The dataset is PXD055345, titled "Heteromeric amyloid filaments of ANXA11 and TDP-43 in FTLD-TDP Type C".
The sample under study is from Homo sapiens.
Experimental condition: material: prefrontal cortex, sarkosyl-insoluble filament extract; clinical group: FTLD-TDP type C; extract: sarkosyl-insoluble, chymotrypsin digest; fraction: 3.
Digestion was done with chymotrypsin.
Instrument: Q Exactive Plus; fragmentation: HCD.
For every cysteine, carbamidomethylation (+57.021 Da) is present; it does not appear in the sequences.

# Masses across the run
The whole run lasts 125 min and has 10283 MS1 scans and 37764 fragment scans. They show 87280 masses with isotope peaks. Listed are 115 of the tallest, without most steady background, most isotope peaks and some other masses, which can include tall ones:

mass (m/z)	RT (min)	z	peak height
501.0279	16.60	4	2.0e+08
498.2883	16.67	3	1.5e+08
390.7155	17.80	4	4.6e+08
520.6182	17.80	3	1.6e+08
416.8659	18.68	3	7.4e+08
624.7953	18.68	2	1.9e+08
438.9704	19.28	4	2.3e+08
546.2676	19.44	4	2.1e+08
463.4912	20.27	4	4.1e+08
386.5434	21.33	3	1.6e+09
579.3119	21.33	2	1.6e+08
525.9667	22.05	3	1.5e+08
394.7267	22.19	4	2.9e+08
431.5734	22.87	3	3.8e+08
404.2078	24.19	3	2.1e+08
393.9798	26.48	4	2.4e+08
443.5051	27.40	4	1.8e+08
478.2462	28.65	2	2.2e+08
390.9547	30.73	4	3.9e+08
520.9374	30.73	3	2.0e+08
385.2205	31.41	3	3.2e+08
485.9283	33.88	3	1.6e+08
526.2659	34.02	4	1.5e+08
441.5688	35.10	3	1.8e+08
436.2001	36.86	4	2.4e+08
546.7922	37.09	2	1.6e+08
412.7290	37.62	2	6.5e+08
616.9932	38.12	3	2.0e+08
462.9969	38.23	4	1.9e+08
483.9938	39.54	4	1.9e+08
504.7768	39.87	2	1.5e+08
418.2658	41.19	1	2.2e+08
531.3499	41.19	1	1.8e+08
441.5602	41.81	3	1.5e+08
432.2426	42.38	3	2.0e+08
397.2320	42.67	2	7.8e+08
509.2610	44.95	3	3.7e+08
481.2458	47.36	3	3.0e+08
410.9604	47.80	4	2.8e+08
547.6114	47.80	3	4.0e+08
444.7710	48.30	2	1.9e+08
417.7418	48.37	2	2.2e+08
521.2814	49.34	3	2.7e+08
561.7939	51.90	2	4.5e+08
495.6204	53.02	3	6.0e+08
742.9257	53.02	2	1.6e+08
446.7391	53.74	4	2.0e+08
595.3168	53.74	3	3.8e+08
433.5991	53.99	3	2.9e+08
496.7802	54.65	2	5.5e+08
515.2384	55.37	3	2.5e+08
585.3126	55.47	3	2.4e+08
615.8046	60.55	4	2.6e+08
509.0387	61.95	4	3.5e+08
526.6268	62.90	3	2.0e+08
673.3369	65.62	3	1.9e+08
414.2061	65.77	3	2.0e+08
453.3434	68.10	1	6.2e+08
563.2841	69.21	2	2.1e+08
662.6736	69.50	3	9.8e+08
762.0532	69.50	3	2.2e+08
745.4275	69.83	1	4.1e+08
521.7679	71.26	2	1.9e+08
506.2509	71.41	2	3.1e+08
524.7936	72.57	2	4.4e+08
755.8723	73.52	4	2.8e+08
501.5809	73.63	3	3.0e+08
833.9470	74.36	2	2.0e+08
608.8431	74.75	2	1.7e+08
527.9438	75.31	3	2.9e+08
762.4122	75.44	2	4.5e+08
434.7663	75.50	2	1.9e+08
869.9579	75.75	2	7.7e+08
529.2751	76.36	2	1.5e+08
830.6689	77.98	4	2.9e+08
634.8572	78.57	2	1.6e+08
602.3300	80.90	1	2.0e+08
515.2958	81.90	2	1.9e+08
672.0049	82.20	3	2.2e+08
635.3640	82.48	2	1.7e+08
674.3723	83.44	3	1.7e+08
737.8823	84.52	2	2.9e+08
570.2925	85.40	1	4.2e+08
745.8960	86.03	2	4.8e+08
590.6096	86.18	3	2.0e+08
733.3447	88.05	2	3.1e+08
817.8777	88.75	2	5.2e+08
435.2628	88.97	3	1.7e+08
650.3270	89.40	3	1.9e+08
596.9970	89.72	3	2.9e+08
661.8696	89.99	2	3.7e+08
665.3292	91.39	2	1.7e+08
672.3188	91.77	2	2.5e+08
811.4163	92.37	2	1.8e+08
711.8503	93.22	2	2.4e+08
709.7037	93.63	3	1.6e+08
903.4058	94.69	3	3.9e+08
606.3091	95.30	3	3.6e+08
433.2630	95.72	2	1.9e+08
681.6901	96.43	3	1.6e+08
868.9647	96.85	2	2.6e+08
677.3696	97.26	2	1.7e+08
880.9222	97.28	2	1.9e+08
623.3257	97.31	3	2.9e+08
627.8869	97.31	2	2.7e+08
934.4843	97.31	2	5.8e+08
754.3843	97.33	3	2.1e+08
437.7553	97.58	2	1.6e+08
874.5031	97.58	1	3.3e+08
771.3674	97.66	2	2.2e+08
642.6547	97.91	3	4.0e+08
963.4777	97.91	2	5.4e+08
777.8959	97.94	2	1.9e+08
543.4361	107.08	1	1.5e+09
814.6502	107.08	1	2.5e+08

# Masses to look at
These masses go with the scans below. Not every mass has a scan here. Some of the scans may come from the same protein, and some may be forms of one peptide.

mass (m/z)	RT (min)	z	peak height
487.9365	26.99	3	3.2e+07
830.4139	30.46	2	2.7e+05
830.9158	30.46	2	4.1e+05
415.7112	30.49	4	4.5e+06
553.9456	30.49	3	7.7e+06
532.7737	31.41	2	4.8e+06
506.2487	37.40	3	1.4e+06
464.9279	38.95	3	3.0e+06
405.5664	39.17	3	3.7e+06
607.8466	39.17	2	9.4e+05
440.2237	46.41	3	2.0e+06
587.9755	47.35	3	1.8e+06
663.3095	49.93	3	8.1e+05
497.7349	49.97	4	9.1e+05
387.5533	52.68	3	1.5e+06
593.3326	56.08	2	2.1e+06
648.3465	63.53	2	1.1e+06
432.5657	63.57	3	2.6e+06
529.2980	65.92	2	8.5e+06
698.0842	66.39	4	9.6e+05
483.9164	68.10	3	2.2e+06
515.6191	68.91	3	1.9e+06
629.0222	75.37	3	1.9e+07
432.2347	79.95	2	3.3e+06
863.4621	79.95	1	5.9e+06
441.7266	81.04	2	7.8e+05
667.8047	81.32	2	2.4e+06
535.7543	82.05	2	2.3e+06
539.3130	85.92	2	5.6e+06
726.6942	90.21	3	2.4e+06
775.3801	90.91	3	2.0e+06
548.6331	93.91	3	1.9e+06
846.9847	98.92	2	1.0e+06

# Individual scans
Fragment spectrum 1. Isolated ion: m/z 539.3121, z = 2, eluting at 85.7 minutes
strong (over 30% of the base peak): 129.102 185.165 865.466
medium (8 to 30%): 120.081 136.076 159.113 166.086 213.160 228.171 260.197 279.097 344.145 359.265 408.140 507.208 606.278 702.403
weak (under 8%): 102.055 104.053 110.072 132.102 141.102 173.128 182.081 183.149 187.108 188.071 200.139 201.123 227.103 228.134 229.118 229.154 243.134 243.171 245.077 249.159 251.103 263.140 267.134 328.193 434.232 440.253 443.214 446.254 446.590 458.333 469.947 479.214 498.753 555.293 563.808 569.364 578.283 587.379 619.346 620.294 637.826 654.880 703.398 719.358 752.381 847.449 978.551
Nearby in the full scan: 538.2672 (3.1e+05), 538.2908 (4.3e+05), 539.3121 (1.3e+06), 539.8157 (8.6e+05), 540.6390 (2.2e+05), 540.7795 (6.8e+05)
Interpreted peaks: y1 +L (132.102), y2 +K (260.197), y3 +V (359.265), y4 +V (458.333), y5 +E (587.379), y6 +D (702.403), y7 +Y (865.466), y8 +I (978.551), b2 +VI (213.160), b5 +YDE (620.294), b6 +V (719.358), y2-NH3 (243.171), y5-H2O (569.364), y7-H2O (847.449), a2 (185.165), internal EV-CO (201.123), internal VK (228.171), internal EV (229.118), internal DE (245.077), internal YD-CO (251.103), internal YD (279.097), internal DEV (344.145), internal YDE (408.140), internal DEVV (443.214), internal YDEV (507.208), immonium E (102.055), immonium Y (136.076)
Peptide call: VIYDEVVKL - 99%
Protein: Tricarboxylate transport protein, mitochondrial (SLC25A1, P53007)

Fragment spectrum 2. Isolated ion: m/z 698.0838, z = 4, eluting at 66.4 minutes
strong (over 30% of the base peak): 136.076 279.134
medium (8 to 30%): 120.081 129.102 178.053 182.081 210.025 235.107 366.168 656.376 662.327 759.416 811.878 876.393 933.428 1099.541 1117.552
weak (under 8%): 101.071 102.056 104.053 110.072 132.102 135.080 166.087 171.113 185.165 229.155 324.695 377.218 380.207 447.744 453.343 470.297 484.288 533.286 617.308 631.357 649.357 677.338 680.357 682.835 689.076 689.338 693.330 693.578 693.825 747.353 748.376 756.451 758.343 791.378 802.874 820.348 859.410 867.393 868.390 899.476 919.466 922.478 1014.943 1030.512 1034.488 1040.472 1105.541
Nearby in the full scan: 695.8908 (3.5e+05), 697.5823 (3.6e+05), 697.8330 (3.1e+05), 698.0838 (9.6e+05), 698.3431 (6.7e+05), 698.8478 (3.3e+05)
Interpreted peaks: y1 +L (132.102), y4 +MNR (533.286), y5 +E (662.327), y6 +E (791.378), y7 +K (919.466), y8 +D (1034.488), y9 +A (1105.541), y10(2+) +K (617.308), y11(2+) +M (682.835), y12(2+) +E (747.353), y13(2+) +E (811.878), y14(2+) +E (876.393), y15(2+) +N (933.428), y16(2+) +Y (1014.943), b4 (484.288), b5 +F (631.357), b6 +Q (759.416), b6(2+) (380.207), b7 +Y (922.478), y13-H2O(2+) (802.874), y14-H2O(2+) (867.393), a2 (185.165), precursor-NH3(4+) (693.330), immonium Q (101.071), immonium E (102.056), immonium M (104.053), immonium F (120.081), immonium Y (136.076), precursor-NH3(4+) isotope (693.578), precursor-NH3(4+) 2nd isotope (693.825)
Peptide call: IVRDFQYNEEEMKADKEEMNRL as its M+2 isotope - 99%
Protein: V-type proton ATPase subunit C 1 (ATP6V1C1, P21283)

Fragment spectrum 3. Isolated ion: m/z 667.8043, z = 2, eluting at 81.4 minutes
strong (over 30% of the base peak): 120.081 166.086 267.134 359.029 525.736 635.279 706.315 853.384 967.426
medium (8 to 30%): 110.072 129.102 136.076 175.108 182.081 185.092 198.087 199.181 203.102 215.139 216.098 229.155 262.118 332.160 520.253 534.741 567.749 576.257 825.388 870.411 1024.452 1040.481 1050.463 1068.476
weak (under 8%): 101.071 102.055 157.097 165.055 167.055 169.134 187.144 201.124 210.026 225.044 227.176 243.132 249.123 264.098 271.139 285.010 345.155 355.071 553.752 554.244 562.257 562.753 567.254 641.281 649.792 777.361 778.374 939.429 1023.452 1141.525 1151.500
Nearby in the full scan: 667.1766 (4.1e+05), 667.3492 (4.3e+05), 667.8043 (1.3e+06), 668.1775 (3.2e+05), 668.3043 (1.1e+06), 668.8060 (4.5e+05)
Interpreted peaks: y1 +F (166.086), y2 +T (267.134), b4 (520.253), b5 +D (635.279), b6 +A (706.315), b7 +F (853.384), b8 +N (967.426), b9 +T (1068.476), b9(2+) (534.741), y2-H2O (249.123), b9-H2O (1050.463), b9-H2O(2+) (525.736), b10-H2O(2+) (576.257), a7 (825.388), a8 (939.429), a9 (1040.481), internal TT-CO (175.108), internal TT-H2O (185.092), internal NT-H2O (198.087), internal TT (203.102), internal NT (216.098), internal FN (262.118), immonium E (102.055), immonium F (120.081)
Peptide call: RFSEDAFNTTF - 99%
Protein: Ras-related protein Rab-8B (RAB8B, Q92930)

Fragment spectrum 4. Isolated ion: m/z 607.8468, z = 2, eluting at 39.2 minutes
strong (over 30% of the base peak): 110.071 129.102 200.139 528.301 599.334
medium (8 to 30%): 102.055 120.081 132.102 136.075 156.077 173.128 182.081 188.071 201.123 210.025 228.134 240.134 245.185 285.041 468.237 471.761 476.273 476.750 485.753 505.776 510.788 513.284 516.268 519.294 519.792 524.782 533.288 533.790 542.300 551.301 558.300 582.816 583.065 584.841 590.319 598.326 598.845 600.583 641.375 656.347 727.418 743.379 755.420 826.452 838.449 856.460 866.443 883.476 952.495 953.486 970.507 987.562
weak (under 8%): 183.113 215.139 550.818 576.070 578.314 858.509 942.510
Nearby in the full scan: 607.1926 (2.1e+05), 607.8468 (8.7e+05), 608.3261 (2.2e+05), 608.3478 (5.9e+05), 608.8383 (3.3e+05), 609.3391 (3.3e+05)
Interpreted peaks: y1 +L (132.102), y2 +L (245.185), y8 (858.509), y9 +E (987.562), y10(2+) +L (550.818), b2 +NL (228.134), b4 +ER (513.284), b5 +K (641.375), b6 +N (755.420), b7 +A (826.452), b8 +G (883.476), b9 +S (970.507), b9(2+) (485.753), b10(2+) +L (542.300), b8-NH3 (866.443), b9-H2O (952.495), b9-NH3 (953.486), b9-H2O(2+) (476.750), b10-H2O(2+) (533.288), b10-NH3(2+) (533.790), a2 (200.139), a6 (727.418), a9 (942.510), precursor-H2O(2+) (598.845), precursor-NH3(2+) (599.334), immonium E (102.055)
Peptide call: NLERKNAGSLL - 99%
Protein: V-type proton ATPase subunit C 1 (ATP6V1C1, P21283)

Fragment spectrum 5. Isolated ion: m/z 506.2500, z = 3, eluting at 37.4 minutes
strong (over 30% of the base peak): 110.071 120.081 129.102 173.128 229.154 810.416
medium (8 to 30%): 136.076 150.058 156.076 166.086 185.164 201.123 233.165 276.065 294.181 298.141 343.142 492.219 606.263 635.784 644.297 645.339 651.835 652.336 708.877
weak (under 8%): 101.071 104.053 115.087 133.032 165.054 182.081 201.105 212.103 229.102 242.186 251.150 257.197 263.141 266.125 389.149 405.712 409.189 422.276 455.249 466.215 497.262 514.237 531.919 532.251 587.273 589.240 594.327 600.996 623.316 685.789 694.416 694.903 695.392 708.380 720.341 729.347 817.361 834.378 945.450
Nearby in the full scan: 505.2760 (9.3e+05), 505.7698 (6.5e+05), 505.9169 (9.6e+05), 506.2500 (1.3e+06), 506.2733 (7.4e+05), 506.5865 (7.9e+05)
Interpreted peaks: y2 +PL (229.154), b4 (492.219), b5 +N (606.263), b7 +PN (817.361), b8 +K (945.450), b10(2+) +PM (587.273), b11(2+) +N (644.297), b5-NH3 (589.240), b11-NH3(2+) (635.784), immonium M (104.053), immonium Y (136.076)
Peptide call: YRGDNPNKPMNPL as its M+1 isotope - 99%
Protein: Tricarboxylate transport protein, mitochondrial (SLC25A1, P53007)

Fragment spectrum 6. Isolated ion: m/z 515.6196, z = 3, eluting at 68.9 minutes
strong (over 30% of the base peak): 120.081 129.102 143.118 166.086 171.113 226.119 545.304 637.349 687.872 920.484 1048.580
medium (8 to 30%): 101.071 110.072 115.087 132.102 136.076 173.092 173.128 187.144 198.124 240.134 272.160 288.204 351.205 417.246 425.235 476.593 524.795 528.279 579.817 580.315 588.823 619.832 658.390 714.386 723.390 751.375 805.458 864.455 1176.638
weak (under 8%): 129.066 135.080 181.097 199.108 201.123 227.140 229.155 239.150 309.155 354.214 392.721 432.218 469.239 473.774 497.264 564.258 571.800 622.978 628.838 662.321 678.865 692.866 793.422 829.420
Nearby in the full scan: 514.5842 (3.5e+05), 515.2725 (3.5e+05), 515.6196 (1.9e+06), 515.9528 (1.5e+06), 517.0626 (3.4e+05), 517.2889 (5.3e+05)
Interpreted peaks: y1 +L (132.102), y2 +R (288.204), y3 +E (417.246), y4 +Q (545.304), y5 +L (658.390), y6 +F (805.458), y7 +N[Deamidated] (920.484), y8 +K (1048.580), y8(2+) (524.795), y9 +Q (1176.638), y9(2+) (588.823), y10(2+) +P (637.349), y10(3+) (425.235), y11(2+) +T (687.872), y12(2+) +A (723.390), b2 +VA (171.113), b3 +T (272.160), y4-NH3 (528.279), y9-H2O(2+) (579.817), y9-NH3(2+) (580.315), y10-NH3(2+) (628.838), y11-H2O(2+) (678.865), y12-H2O(2+) (714.386), b4-H2O (351.205), a2 (143.118), internal AT (173.092), internal TP-H2O (181.097), internal PQ-CO (198.124), internal TP (199.108), internal PQ (226.119), internal PQK (354.214), internal PQKN[Deamidated] (469.239), immonium Q (101.071), immonium F (120.081)
Peptide call: VATPQKN[Deamidated]FLQERL - 99%
Protein: Histidine--tRNA ligase, mitochondrial (HARS2, P49590)

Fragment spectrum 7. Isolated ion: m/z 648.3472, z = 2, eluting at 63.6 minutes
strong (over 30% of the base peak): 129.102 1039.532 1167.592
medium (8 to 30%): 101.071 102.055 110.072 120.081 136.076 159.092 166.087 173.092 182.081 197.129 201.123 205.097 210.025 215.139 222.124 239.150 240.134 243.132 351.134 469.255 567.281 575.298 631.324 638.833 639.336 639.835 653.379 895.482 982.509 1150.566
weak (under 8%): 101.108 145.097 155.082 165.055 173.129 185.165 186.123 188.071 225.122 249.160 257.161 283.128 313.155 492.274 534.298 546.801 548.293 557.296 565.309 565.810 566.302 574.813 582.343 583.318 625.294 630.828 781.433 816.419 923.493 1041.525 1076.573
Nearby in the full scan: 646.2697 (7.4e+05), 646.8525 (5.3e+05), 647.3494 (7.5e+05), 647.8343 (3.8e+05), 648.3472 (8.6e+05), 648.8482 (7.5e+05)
Interpreted peaks: y1 +F (166.087), y2 +F (313.155), y3 +R (469.255), y4 +I (582.343), y5 +A (653.379), y6 +Q (781.433), y7 +N (895.482), y8 +S (982.509), y9 +G (1039.532), y10 +Q (1167.592), b2 +KQ (257.161), b9(2+) (492.274), b10(2+) +F (565.810), y4-NH3 (565.309), y10-NH3 (1150.566), y10-H2O(2+) (575.298), b2-H2O (239.150), b2-NH3 (240.134), b10-NH3(2+) (557.296), a1 (101.108), precursor-H2O(2+) (639.336), precursor-NH3(2+) (639.835), immonium Q (101.071), immonium F (120.081)
Peptide call: KQGSNQAIRFF - 99%
Protein: Tricarboxylate transport protein, mitochondrial (SLC25A1, P53007)

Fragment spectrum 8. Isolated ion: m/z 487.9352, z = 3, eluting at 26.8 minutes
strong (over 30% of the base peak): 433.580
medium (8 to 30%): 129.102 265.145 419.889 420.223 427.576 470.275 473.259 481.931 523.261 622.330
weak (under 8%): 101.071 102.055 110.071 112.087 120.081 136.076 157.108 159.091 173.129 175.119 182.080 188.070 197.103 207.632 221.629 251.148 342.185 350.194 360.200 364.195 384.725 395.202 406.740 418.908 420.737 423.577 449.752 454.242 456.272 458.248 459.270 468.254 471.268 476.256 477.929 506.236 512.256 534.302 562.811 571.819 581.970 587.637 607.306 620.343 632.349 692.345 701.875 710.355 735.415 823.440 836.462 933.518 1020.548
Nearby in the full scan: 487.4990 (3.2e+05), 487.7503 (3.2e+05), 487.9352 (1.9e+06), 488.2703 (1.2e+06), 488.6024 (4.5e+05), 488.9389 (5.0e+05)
Interpreted peaks: y1 +Y (182.080), y3 +GR (395.202), y4 +Q (523.261), y5 +V (622.330), y6 +I (735.415), y7 +T (836.462), y8 +P (933.518), y9 +S (1020.548), b2(2+) +RR (157.108), b3(2+) +E (221.629), b4(2+) +S (265.145), b6(2+) +PT (364.195), b7(2+) +I (420.737), b8(2+) +V (470.275), b9(2+) +Q (534.302), b10(2+) +G (562.811), y4-NH3 (506.236), b4-NH3 (512.256), b6-NH3 (710.355), b7-NH3 (823.440), b11-NH3(2+) (632.349), precursor-H2O(3+) (481.931), internal QGR (342.185), immonium Q (101.071), immonium E (102.055), immonium R-NH3 (112.087), immonium Y (136.076)
Peptide call: RRESPTIVQGRY - 99%
Protein: Histidine--tRNA ligase, mitochondrial (HARS2, P49590)

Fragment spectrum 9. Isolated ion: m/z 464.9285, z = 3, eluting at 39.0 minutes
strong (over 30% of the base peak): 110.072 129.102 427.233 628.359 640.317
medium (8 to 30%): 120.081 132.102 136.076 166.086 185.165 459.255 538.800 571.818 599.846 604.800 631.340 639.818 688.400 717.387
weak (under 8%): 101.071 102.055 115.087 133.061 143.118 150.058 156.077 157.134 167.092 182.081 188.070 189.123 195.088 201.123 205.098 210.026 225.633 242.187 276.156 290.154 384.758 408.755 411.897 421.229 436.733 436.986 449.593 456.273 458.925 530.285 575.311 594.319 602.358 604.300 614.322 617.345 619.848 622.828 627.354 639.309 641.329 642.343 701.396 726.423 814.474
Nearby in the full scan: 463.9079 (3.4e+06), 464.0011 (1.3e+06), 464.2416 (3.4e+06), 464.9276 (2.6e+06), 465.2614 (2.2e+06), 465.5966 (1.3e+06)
Interpreted peaks: y1 +L (132.102), y2 +G (189.123), y6 (701.396), y7 +I (814.474), y10(2+) +VRE (599.846), y11(2+) +G (628.359), b2 +HG (195.088), b4(2+) +VR (225.633), b5(2+) +E (290.154), b9(2+) (538.800), b11(2+) +QG (631.340), y11-NH3(2+) (619.848), b9-NH3(2+) (530.285), b10-NH3(2+) (594.319), b11-NH3(2+) (622.828), a2 (167.092), precursor-H2O(3+) (458.925), precursor-NH3(3+) (459.255), immonium Q (101.071), immonium E (102.055), immonium H (110.072)
Peptide call: HGVREIVREQGL - 99%
Protein: Tricarboxylate transport protein, mitochondrial (SLC25A1, P53007)

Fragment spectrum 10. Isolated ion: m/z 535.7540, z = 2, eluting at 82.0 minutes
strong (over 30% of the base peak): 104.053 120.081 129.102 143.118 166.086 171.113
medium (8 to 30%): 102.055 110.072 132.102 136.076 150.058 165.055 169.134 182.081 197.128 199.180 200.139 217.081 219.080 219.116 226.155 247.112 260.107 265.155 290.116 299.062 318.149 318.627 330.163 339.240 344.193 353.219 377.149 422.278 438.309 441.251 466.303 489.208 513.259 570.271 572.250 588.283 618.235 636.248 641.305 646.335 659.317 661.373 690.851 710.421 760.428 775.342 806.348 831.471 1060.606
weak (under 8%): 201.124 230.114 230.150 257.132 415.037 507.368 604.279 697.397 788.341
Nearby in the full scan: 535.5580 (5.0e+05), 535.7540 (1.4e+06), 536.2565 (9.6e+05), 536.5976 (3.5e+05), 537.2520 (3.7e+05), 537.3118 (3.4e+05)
Interpreted peaks: y1 +F (166.086), y2 +V (265.155), y6 (641.305), b2 +AV (171.113), b7 (588.283), b8 +A (659.317), b9 +M[Oxidation] (806.348), b7-H2O (570.271), b9-H2O (788.341), a2 (143.118), internal AM[Oxidation] (219.080), internal M[Oxidation]V-CO (219.116), internal ASA (230.114), internal M[Oxidation]V (247.112), internal MGA (260.107), internal AAM[Oxidation] (290.116), internal AM[Oxidation]V (318.149), internal SAAM[Oxidation] (377.149), immonium M (104.053), immonium F (120.081)
Peptide call: AVMGASAAM[Oxidation]VF - 98%
Protein: V-type proton ATPase 16 kDa proteolipid subunit c (ATP6V0C, P27449)

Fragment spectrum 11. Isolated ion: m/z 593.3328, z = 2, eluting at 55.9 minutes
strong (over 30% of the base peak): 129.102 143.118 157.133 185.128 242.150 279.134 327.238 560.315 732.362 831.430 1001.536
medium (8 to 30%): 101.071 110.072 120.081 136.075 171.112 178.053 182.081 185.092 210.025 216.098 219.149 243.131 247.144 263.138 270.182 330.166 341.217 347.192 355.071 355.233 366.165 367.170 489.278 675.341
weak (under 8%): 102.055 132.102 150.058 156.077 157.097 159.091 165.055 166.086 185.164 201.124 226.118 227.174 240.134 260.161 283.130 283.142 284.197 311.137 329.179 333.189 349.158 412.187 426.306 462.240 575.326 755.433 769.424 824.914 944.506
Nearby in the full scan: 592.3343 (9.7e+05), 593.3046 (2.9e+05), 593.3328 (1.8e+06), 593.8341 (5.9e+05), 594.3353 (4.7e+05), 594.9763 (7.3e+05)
Interpreted peaks: y3 +RGT (333.189), y5 +GV (489.278), y6 +A (560.315), y7 +D (675.341), y8 +G (732.362), y9 +V (831.430), y10 +I (944.506), y11 +G (1001.536), b2 +AI (185.128), b3 +G (242.150), b4 +I (355.233), y1-H2O (102.055), a2 (157.133), a4 (327.238), internal VG-CO (129.102), internal IG-CO (143.118), internal VG (157.097), internal IG (171.112), internal GIV (270.182), internal IGI (284.197)
Peptide call: AIGIVGDAGVRGT - 99%
Protein: V-type proton ATPase 16 kDa proteolipid subunit c (ATP6V0C, P27449)

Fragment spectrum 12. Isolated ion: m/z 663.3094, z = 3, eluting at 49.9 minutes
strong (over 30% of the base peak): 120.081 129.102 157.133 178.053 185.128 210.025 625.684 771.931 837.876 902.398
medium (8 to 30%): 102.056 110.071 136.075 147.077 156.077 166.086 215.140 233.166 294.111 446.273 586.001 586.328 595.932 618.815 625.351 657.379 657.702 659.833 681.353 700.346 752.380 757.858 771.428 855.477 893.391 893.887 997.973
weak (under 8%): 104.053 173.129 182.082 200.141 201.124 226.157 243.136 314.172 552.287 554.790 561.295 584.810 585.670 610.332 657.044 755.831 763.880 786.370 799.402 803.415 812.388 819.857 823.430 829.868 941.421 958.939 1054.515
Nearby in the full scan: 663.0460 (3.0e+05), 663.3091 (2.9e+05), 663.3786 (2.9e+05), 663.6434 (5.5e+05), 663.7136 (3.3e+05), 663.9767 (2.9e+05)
Interpreted peaks: y1 +F (166.086), y5 (681.353), y6 +A (752.380), y7 +A (823.430), y9(2+) +RE (554.790), y10(2+) +Q (618.815), y11(2+) +Y (700.346), y12(2+) +D (757.858), y13(2+) +C (837.876), y14(2+) +E (902.398), y15(2+) +L (958.939), b2 +AL (185.128), b3 +E (314.172), y14-H2O(2+) (893.391), y14-NH3(2+) (893.887), a2 (157.133), internal LE-CO (215.140), internal LE (243.136), immonium E (102.056), immonium F (120.081), immonium Y (136.075)
Peptide call: ALECDYQREAACARKF - 99%
Protein: Atypical kinase COQ8A, mitochondrial (COQ8A, Q8NI60)

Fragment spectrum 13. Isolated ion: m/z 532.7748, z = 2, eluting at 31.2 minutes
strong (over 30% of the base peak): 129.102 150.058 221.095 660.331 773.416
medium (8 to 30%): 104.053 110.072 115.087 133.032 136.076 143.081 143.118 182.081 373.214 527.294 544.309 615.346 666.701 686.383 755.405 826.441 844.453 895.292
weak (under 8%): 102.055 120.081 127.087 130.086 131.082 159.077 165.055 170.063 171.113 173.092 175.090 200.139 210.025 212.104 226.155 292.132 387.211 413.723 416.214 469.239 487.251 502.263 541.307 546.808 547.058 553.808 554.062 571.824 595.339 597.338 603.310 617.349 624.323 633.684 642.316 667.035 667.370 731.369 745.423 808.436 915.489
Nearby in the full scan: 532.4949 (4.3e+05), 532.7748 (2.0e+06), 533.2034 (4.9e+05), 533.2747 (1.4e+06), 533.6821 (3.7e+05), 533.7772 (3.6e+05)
Interpreted peaks: y1 +M (150.058), y2 +A (221.095), y3 +A (292.132), b2 +GT (159.077), b6 (502.263), b7 +T (603.310), b8 +G (660.331), b9 +I (773.416), b9(2+) (387.211), b10 +A (844.453), b11 +A (915.489), b3-H2O (212.104), b8-H2O (642.316), b9-H2O (755.405), b10-H2O (826.441), b10-H2O(2+) (413.723), a2 (131.082), a9 (745.423), internal AA-CO (115.087), internal AA (143.081), internal GI-CO (143.118), internal GI (171.113), internal TA (173.092), internal AK (200.139), immonium M (104.053)
Peptide call: GTAKSGTGIAAM - 99%
Protein: V-type proton ATPase 16 kDa proteolipid subunit c (ATP6V0C, P27449)

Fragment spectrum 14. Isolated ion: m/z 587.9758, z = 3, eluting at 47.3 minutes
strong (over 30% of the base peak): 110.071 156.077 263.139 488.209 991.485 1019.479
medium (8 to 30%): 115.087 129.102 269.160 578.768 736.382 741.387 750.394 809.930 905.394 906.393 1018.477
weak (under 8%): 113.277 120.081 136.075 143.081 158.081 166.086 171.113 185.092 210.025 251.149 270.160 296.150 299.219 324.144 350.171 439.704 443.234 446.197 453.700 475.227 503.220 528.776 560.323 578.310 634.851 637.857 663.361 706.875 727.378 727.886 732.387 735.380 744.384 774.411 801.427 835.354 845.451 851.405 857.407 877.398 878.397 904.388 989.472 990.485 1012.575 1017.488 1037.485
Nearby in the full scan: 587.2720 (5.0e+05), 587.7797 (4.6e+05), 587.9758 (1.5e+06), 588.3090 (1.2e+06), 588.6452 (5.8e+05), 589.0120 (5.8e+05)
Interpreted peaks: y1 +F (166.086), y2 +P (263.139), y3 +S (350.171), y13(2+) (637.857), b4 (488.209), b8 (857.407), b10(2+) +KA (528.776), b11(2+) +V (578.310), b12(2+) +L (634.851), b13(2+) +G (663.361), b14(2+) +S (706.875), b15(2+) +S (750.394), b15-H2O(2+) (741.387), immonium F (120.081)
Peptide call: RSEDPSGKKAVLGSSPF - 99%
Protein: Atypical kinase COQ8A, mitochondrial (COQ8A, Q8NI60)

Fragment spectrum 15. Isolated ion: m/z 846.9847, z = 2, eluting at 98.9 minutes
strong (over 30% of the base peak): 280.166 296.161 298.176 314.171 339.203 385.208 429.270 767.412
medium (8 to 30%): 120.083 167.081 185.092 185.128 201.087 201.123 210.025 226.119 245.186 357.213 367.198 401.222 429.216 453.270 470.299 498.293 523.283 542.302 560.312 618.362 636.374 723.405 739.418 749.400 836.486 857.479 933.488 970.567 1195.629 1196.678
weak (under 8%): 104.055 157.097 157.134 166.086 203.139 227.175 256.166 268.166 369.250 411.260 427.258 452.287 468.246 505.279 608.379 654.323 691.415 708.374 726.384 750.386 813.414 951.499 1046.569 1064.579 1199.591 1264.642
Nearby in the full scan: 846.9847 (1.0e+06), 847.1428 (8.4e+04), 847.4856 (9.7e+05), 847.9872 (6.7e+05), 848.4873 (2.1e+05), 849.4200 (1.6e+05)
Interpreted peaks: y2 +LL (245.186), y4 +PS (429.270), y5 +M (560.312), y8 +PSL (857.479), y9 +L (970.567), b2 +EA (201.087), b3 +L (314.171), b4 +A (385.208), b5 +I (498.293), b7 +PQ (723.405), b8 +L (836.486), y2-H2O (227.175), y4-H2O (411.260), y5-H2O (542.302), b3-H2O (296.161), b4-H2O (367.198), a4 (357.213), a5 (470.299), internal PS-CO (157.097), internal AL-CO (157.134), internal PS-H2O (167.081), internal PS (185.092), internal AL (185.128), internal SL (201.123), internal PQ (226.119), internal ALA (256.166), internal LPS-H2O (280.166), internal LPS (298.176), internal IPQ (339.203), internal ALAI (369.250), internal PSLM (429.216), internal IPQL (452.287), internal PQLPSL (636.374), immonium M (104.055)
Peptide call: EALAIPQLPSLMPSLL - 99%
Protein: HEAT repeat-containing protein 1 (HEATR1, Q9H583)

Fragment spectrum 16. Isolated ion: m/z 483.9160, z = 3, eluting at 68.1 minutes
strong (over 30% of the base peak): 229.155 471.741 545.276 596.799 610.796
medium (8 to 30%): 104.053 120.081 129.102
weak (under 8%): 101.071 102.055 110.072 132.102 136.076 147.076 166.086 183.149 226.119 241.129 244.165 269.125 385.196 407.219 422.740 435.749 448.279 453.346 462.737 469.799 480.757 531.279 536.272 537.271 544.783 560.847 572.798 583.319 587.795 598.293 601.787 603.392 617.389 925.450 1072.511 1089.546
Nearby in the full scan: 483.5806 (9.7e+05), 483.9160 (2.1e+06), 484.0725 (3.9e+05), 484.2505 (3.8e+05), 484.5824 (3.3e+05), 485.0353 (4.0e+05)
Interpreted peaks: y1 +L (132.102), y2 +P (229.155), b8(2+) (471.741), b9 +F (1089.546), b9(2+) (545.276), b10(2+) +M (610.796), b2-NH3 (269.125), b8-NH3 (925.450), b8-H2O(2+) (462.737), b9-NH3 (1072.511), b9-H2O(2+) (536.272), b10-H2O(2+) (601.787), a1 (102.055), immonium Q (101.071), immonium M (104.053), immonium F (120.081)
Peptide call: ERVRQSADFMPL as its M+1 isotope - 90%
Protein: Atypical kinase COQ8A, mitochondrial (COQ8A, Q8NI60)

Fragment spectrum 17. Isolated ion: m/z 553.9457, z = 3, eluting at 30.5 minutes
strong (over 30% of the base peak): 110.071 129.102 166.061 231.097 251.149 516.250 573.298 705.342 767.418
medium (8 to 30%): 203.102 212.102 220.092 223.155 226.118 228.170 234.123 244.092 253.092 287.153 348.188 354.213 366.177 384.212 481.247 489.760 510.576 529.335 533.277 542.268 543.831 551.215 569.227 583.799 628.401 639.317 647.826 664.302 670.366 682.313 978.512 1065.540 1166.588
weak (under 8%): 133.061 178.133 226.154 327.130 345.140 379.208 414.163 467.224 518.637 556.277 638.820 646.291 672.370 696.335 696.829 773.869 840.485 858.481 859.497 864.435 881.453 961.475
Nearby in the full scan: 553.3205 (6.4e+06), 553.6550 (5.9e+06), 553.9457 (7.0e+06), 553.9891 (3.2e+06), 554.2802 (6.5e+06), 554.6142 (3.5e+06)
Interpreted peaks: y3 +RGF (379.208), y4 +Y (542.268), y5 +K (670.366), y6 +P (767.418), y6(2+) (384.212), y7 +N (881.453), y8 +P (978.512), y8(2+) (489.760), y9 +S (1065.540), y9(2+) (533.277), y10 +T (1166.588), y10(2+) (583.799), y11(2+) +Q (647.826), y12(2+) +D (705.342), y13(2+) +H (773.869), y13(3+) (516.250), b2 +IH (251.149), b3 +D (366.177), b6 +QTS (682.313), y7-NH3 (864.435), y8-NH3 (961.475), y8-NH3(2+) (481.247), y11-H2O(2+) (638.820), y11-NH3(2+) (639.317), y12-H2O(2+) (696.335), y12-NH3(2+) (696.829), b6-H2O (664.302), a2 (223.155), internal PN (212.102), internal PK (226.154), internal DQ (244.092), internal HD (253.092), internal DQT-H2O (327.130), internal DQT (345.140), immonium H (110.071)
Peptide call: IHDQTSPNPKYRGF - 99%
Protein: Tricarboxylate transport protein, mitochondrial (SLC25A1, P53007)

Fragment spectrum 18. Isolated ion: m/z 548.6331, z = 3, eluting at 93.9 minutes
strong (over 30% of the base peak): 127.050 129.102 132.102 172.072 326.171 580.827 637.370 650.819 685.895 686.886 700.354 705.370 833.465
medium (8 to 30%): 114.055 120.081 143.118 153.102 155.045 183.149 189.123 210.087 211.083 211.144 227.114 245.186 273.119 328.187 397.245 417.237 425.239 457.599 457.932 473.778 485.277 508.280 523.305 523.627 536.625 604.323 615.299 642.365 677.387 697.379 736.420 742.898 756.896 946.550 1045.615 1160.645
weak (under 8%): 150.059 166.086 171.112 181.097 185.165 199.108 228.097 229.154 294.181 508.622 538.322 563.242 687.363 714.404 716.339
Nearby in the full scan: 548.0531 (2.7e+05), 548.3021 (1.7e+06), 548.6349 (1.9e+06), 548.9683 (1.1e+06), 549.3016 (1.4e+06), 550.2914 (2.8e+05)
Interpreted peaks: y1 +L (132.102), y2 +G (189.123), y5 +RMQ (604.323), y6 +T (705.370), y7 +K (833.465), y7(2+) (417.237), y8 +I (946.550), y8(2+) (473.778), y9 +V (1045.615), y10 +D (1160.645), y10(2+) (580.827), y11(2+) +L (637.370), y12(2+) +P (685.895), y12(3+) (457.599), y13(2+) +T (736.420), b2 +GN (172.072), b3 +T (273.119), y2-H2O (171.112), y6-H2O (687.363), y12-NH3(2+) (677.387), b2-NH3 (155.045), internal TP-H2O (181.097), internal PL-CO (183.149), internal TP (199.108), internal PL (211.144), internal PLD (326.171), internal LDV (328.187), internal PLDV (425.239), internal PLDVI (538.322), y12(3+) isotope (457.932)
Peptide call: GNTPLDVIKTRMQGL as its M+1 isotope - 85%
Protein: Tricarboxylate transport protein, mitochondrial (SLC25A1, P53007)

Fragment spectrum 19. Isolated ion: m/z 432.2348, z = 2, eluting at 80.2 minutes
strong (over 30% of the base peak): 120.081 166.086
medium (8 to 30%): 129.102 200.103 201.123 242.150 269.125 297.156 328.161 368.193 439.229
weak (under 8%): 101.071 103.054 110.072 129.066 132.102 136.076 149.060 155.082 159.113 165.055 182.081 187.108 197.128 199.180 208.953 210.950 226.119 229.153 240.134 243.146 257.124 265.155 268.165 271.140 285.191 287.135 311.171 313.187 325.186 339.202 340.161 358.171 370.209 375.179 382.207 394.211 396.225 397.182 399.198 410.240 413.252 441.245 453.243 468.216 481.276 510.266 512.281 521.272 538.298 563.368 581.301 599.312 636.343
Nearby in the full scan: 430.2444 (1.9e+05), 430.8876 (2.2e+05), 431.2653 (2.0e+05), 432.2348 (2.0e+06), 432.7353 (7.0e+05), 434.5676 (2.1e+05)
Interpreted peaks: y1 +F (166.086), y2 +V (265.155), b2 +GA (129.066), b3 +I (242.150), b4 +A (313.187), b5 +G (370.209), b6 +A (441.245), b7 +A (512.281), b8 +S (599.312), b8-H2O (581.301), a2 (101.071), a4 (285.191), a6 (413.252), internal SV-CO (159.113), internal SV (187.108), internal AGA (200.103), internal AGAA (271.140), internal GAAS (287.135), immonium F (120.081)
Peptide call: GAIAGAASVF - 99%
Protein: Tricarboxylate transport protein, mitochondrial (SLC25A1, P53007)

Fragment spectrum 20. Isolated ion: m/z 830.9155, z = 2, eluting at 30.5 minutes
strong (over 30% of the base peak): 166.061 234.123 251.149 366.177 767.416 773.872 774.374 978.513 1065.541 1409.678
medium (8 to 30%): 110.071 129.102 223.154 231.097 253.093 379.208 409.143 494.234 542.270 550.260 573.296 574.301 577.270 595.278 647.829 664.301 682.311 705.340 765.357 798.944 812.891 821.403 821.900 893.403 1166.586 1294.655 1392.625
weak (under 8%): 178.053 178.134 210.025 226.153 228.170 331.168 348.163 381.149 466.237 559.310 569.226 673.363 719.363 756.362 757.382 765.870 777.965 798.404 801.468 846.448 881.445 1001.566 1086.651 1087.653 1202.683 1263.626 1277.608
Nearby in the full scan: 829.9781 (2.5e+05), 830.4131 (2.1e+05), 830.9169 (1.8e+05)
Interpreted peaks: y3 +RGF (379.208), y4 +Y (542.270), y6 +PK (767.416), y8 +PN (978.513), y9 +S (1065.541), y10 +T (1166.586), y11 +Q (1294.655), y11(2+) (647.829), y12 +D (1409.678), y12(2+) (705.340), y13(2+) +H (773.872), b2 +IH (251.149), b3 +D (366.177), b4 +Q (494.234), b5 +T (595.278), b6 +S (682.311), b8 +PN (893.403), b12(2+) (719.363), y13-NH3(2+) (765.357), b3-H2O (348.163), b5-H2O (577.270), b6-H2O (664.301), a2 (223.154), a4 (466.237), precursor-H2O(2+) (821.403), precursor-NH3(2+) (821.900), internal PK (226.153), internal HD (253.093), internal HDQ (381.149), immonium H (110.071), y13(2+) isotope (774.374)
Peptide call: IHDQTSPNPKYRGF as its M+1 isotope - 99%
Protein: Tricarboxylate transport protein, mitochondrial (SLC25A1, P53007)

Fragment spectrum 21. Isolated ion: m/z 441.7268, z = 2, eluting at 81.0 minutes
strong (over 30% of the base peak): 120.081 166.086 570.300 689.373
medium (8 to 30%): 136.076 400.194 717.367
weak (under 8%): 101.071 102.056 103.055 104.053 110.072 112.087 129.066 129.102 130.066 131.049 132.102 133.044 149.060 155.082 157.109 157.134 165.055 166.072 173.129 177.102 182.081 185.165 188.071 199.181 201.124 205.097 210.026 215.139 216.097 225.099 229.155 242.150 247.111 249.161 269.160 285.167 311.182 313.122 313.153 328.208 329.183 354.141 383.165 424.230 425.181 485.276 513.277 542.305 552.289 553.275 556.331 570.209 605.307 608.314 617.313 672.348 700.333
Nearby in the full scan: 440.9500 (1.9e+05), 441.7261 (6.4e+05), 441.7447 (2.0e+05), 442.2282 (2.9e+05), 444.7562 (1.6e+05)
Interpreted peaks: y1 +F (166.086), y2 +F (313.153), b2 +RQ (285.167), b3 +D (400.194), b4 +L (513.277), b5 +G (570.300), b6 +F (717.367), b3-NH3 (383.165), b5-H2O (552.289), b5-NH3 (553.275), a5 (542.305), a6 (689.373), internal GF-CO (177.102), internal GF (205.097), immonium Q (101.071), immonium R-NH3 (112.087), immonium F (120.081)
Peptide call: RQDLGFF - 95%
Protein: Antigen peptide transporter 2 (TAP2, Q03519)

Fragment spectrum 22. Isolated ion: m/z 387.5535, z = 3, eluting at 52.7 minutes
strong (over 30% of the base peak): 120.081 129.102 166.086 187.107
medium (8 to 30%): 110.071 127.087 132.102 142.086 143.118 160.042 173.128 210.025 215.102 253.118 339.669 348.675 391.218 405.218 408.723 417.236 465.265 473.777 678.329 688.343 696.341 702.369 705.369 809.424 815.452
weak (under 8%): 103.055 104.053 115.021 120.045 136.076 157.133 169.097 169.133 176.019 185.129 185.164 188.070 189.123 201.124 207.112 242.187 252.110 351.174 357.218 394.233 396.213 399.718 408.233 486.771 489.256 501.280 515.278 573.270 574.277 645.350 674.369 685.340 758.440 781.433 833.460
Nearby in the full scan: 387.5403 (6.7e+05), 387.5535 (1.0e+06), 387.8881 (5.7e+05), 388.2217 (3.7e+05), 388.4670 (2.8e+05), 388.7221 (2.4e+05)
Interpreted peaks: y1 +L (132.102), y2 +G (189.123), y6 (705.369), y7 +K (833.460), y7(2+) (417.236), y8(2+) +I (473.777), b2 +DV (215.102), b6(2+) (357.218), b8(2+) +MQ (486.771), b9(2+) +G (515.278), y6-NH3 (688.343), y7-H2O (815.452), y7-H2O(2+) (408.233), y7-NH3(2+) (408.723), y8-NH3(2+) (465.265), a2 (187.107), immonium M (104.053)
Peptide call: DVIKTRMQGL - 99%
Protein: Tricarboxylate transport protein, mitochondrial (SLC25A1, P53007)

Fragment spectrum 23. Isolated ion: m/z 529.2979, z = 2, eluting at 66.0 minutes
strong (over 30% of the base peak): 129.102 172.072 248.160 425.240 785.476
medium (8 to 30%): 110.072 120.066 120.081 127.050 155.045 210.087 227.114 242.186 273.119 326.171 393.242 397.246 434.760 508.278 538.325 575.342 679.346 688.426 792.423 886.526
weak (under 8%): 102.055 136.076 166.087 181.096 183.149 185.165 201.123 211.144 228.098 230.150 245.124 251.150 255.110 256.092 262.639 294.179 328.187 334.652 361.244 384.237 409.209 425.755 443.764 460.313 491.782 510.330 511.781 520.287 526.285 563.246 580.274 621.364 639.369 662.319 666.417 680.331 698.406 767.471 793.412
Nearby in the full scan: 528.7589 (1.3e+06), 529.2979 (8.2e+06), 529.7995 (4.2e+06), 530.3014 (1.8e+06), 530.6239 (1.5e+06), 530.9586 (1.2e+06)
Interpreted peaks: y1 +T (120.066), y2 +K (248.160), y3 +I (361.244), y4 +V (460.313), y5 +D (575.342), y6 +L (688.426), y7 +P (785.476), y7(2+) (393.242), y8 +T (886.526), y8(2+) (443.764), b2 +GN (172.072), b3 +T (273.119), y1-H2O (102.055), y2-H2O (230.150), y7-H2O (767.471), y7-H2O(2+) (384.237), y8-H2O(2+) (434.760), y9-H2O(2+) (491.782), b2-NH3 (155.045), b3-H2O (255.110), b3-NH3 (256.092), b6-H2O (580.274), b7-H2O (679.346), b7-NH3 (680.331), b8-H2O (792.423), b8-NH3 (793.412), a3 (245.124), precursor-H2O(2+) (520.287), internal PL-CO (183.149), internal PL (211.144), internal IK (242.186), internal PLD (326.171), internal LDV (328.187), internal PLDV (425.240), internal PLDVI (538.325), internal PLDVIK (666.417)
Peptide call: GNTPLDVIKT - 99%
Protein: Tricarboxylate transport protein, mitochondrial (SLC25A1, P53007)

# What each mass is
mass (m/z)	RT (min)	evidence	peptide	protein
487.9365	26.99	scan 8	RRESPTIVQGRY	HARS2
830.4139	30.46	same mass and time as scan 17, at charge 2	IHDQTSPNPKYRGF	SLC25A1
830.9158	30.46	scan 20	IHDQTSPNPKYRGF as its M+1 isotope	SLC25A1
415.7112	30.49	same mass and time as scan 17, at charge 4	IHDQTSPNPKYRGF	SLC25A1
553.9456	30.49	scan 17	IHDQTSPNPKYRGF	SLC25A1
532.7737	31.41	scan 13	GTAKSGTGIAAM	ATP6V0C
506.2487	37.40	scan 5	YRGDNPNKPMNPL as its M+1 isotope	SLC25A1
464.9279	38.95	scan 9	HGVREIVREQGL	SLC25A1
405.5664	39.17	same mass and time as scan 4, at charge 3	NLERKNAGSLL	ATP6V1C1
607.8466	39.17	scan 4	NLERKNAGSLL	ATP6V1C1
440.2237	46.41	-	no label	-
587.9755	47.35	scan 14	RSEDPSGKKAVLGSSPF	COQ8A
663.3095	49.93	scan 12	ALECDYQREAACARKF	COQ8A
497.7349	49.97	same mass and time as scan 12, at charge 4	ALECDYQREAACARKF	COQ8A
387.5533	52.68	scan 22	DVIKTRMQGL	SLC25A1
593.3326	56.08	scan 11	AIGIVGDAGVRGT	ATP6V0C
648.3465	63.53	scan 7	KQGSNQAIRFF	SLC25A1
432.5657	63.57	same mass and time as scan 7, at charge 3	KQGSNQAIRFF	SLC25A1
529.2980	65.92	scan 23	GNTPLDVIKT	SLC25A1
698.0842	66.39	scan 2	IVRDFQYNEEEMKADKEEMNRL as its M+2 isotope	ATP6V1C1
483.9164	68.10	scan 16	ERVRQSADFMPL as its M+1 isotope	COQ8A
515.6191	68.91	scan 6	VATPQKN[Deamidated]FLQERL	HARS2
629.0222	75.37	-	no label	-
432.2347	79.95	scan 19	GAIAGAASVF	SLC25A1
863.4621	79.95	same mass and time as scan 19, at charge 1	GAIAGAASVF	SLC25A1
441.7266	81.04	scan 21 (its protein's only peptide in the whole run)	RQDLGFF	TAP2 (rests on one peptide)
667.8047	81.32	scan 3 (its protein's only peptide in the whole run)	RFSEDAFNTTF	RAB8B (rests on one peptide)
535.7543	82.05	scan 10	AVMGASAAM[Oxidation]VF	ATP6V0C
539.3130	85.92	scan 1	VIYDEVVKL	SLC25A1
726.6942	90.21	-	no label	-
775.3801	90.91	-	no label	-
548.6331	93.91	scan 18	GNTPLDVIKTRMQGL as its M+1 isotope	SLC25A1
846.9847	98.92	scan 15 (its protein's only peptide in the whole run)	EALAIPQLPSLMPSLL	HEATR1 (rests on one peptide)

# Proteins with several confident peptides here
- Scans 1, 5, 7, 9, 17, 18, 19, 20, 22 and 23: 9 peptides of Tricarboxylate transport protein, mitochondrial (SLC25A1, P53007). These scans cover residues 151-164, 166-177, 190-200, 209-221, 227-251 and 295-303 of its 311 residues.
- Scans 2 and 4: 2 peptides of V-type proton ATPase subunit C 1 (ATP6V1C1, P21283). These scans cover residues 152-162 and 247-268 of its 382 residues.
- Scans 6 and 8: 2 peptides of Histidine--tRNA ligase, mitochondrial (HARS2, P49590). These scans cover residues 158-169 and 414-426 of its 506 residues.
- Scans 10, 11 and 13: 3 peptides of V-type proton ATPase 16 kDa proteolipid subunit c (ATP6V0C, P27449). These scans cover residues 15-25, 33-44 and 109-121 of its 155 residues.
- Scans 12, 14 and 16: 3 peptides of Atypical kinase COQ8A, mitochondrial (COQ8A, Q8NI60). These scans cover residues 238-254, 298-309 and 403-418 of its 647 residues.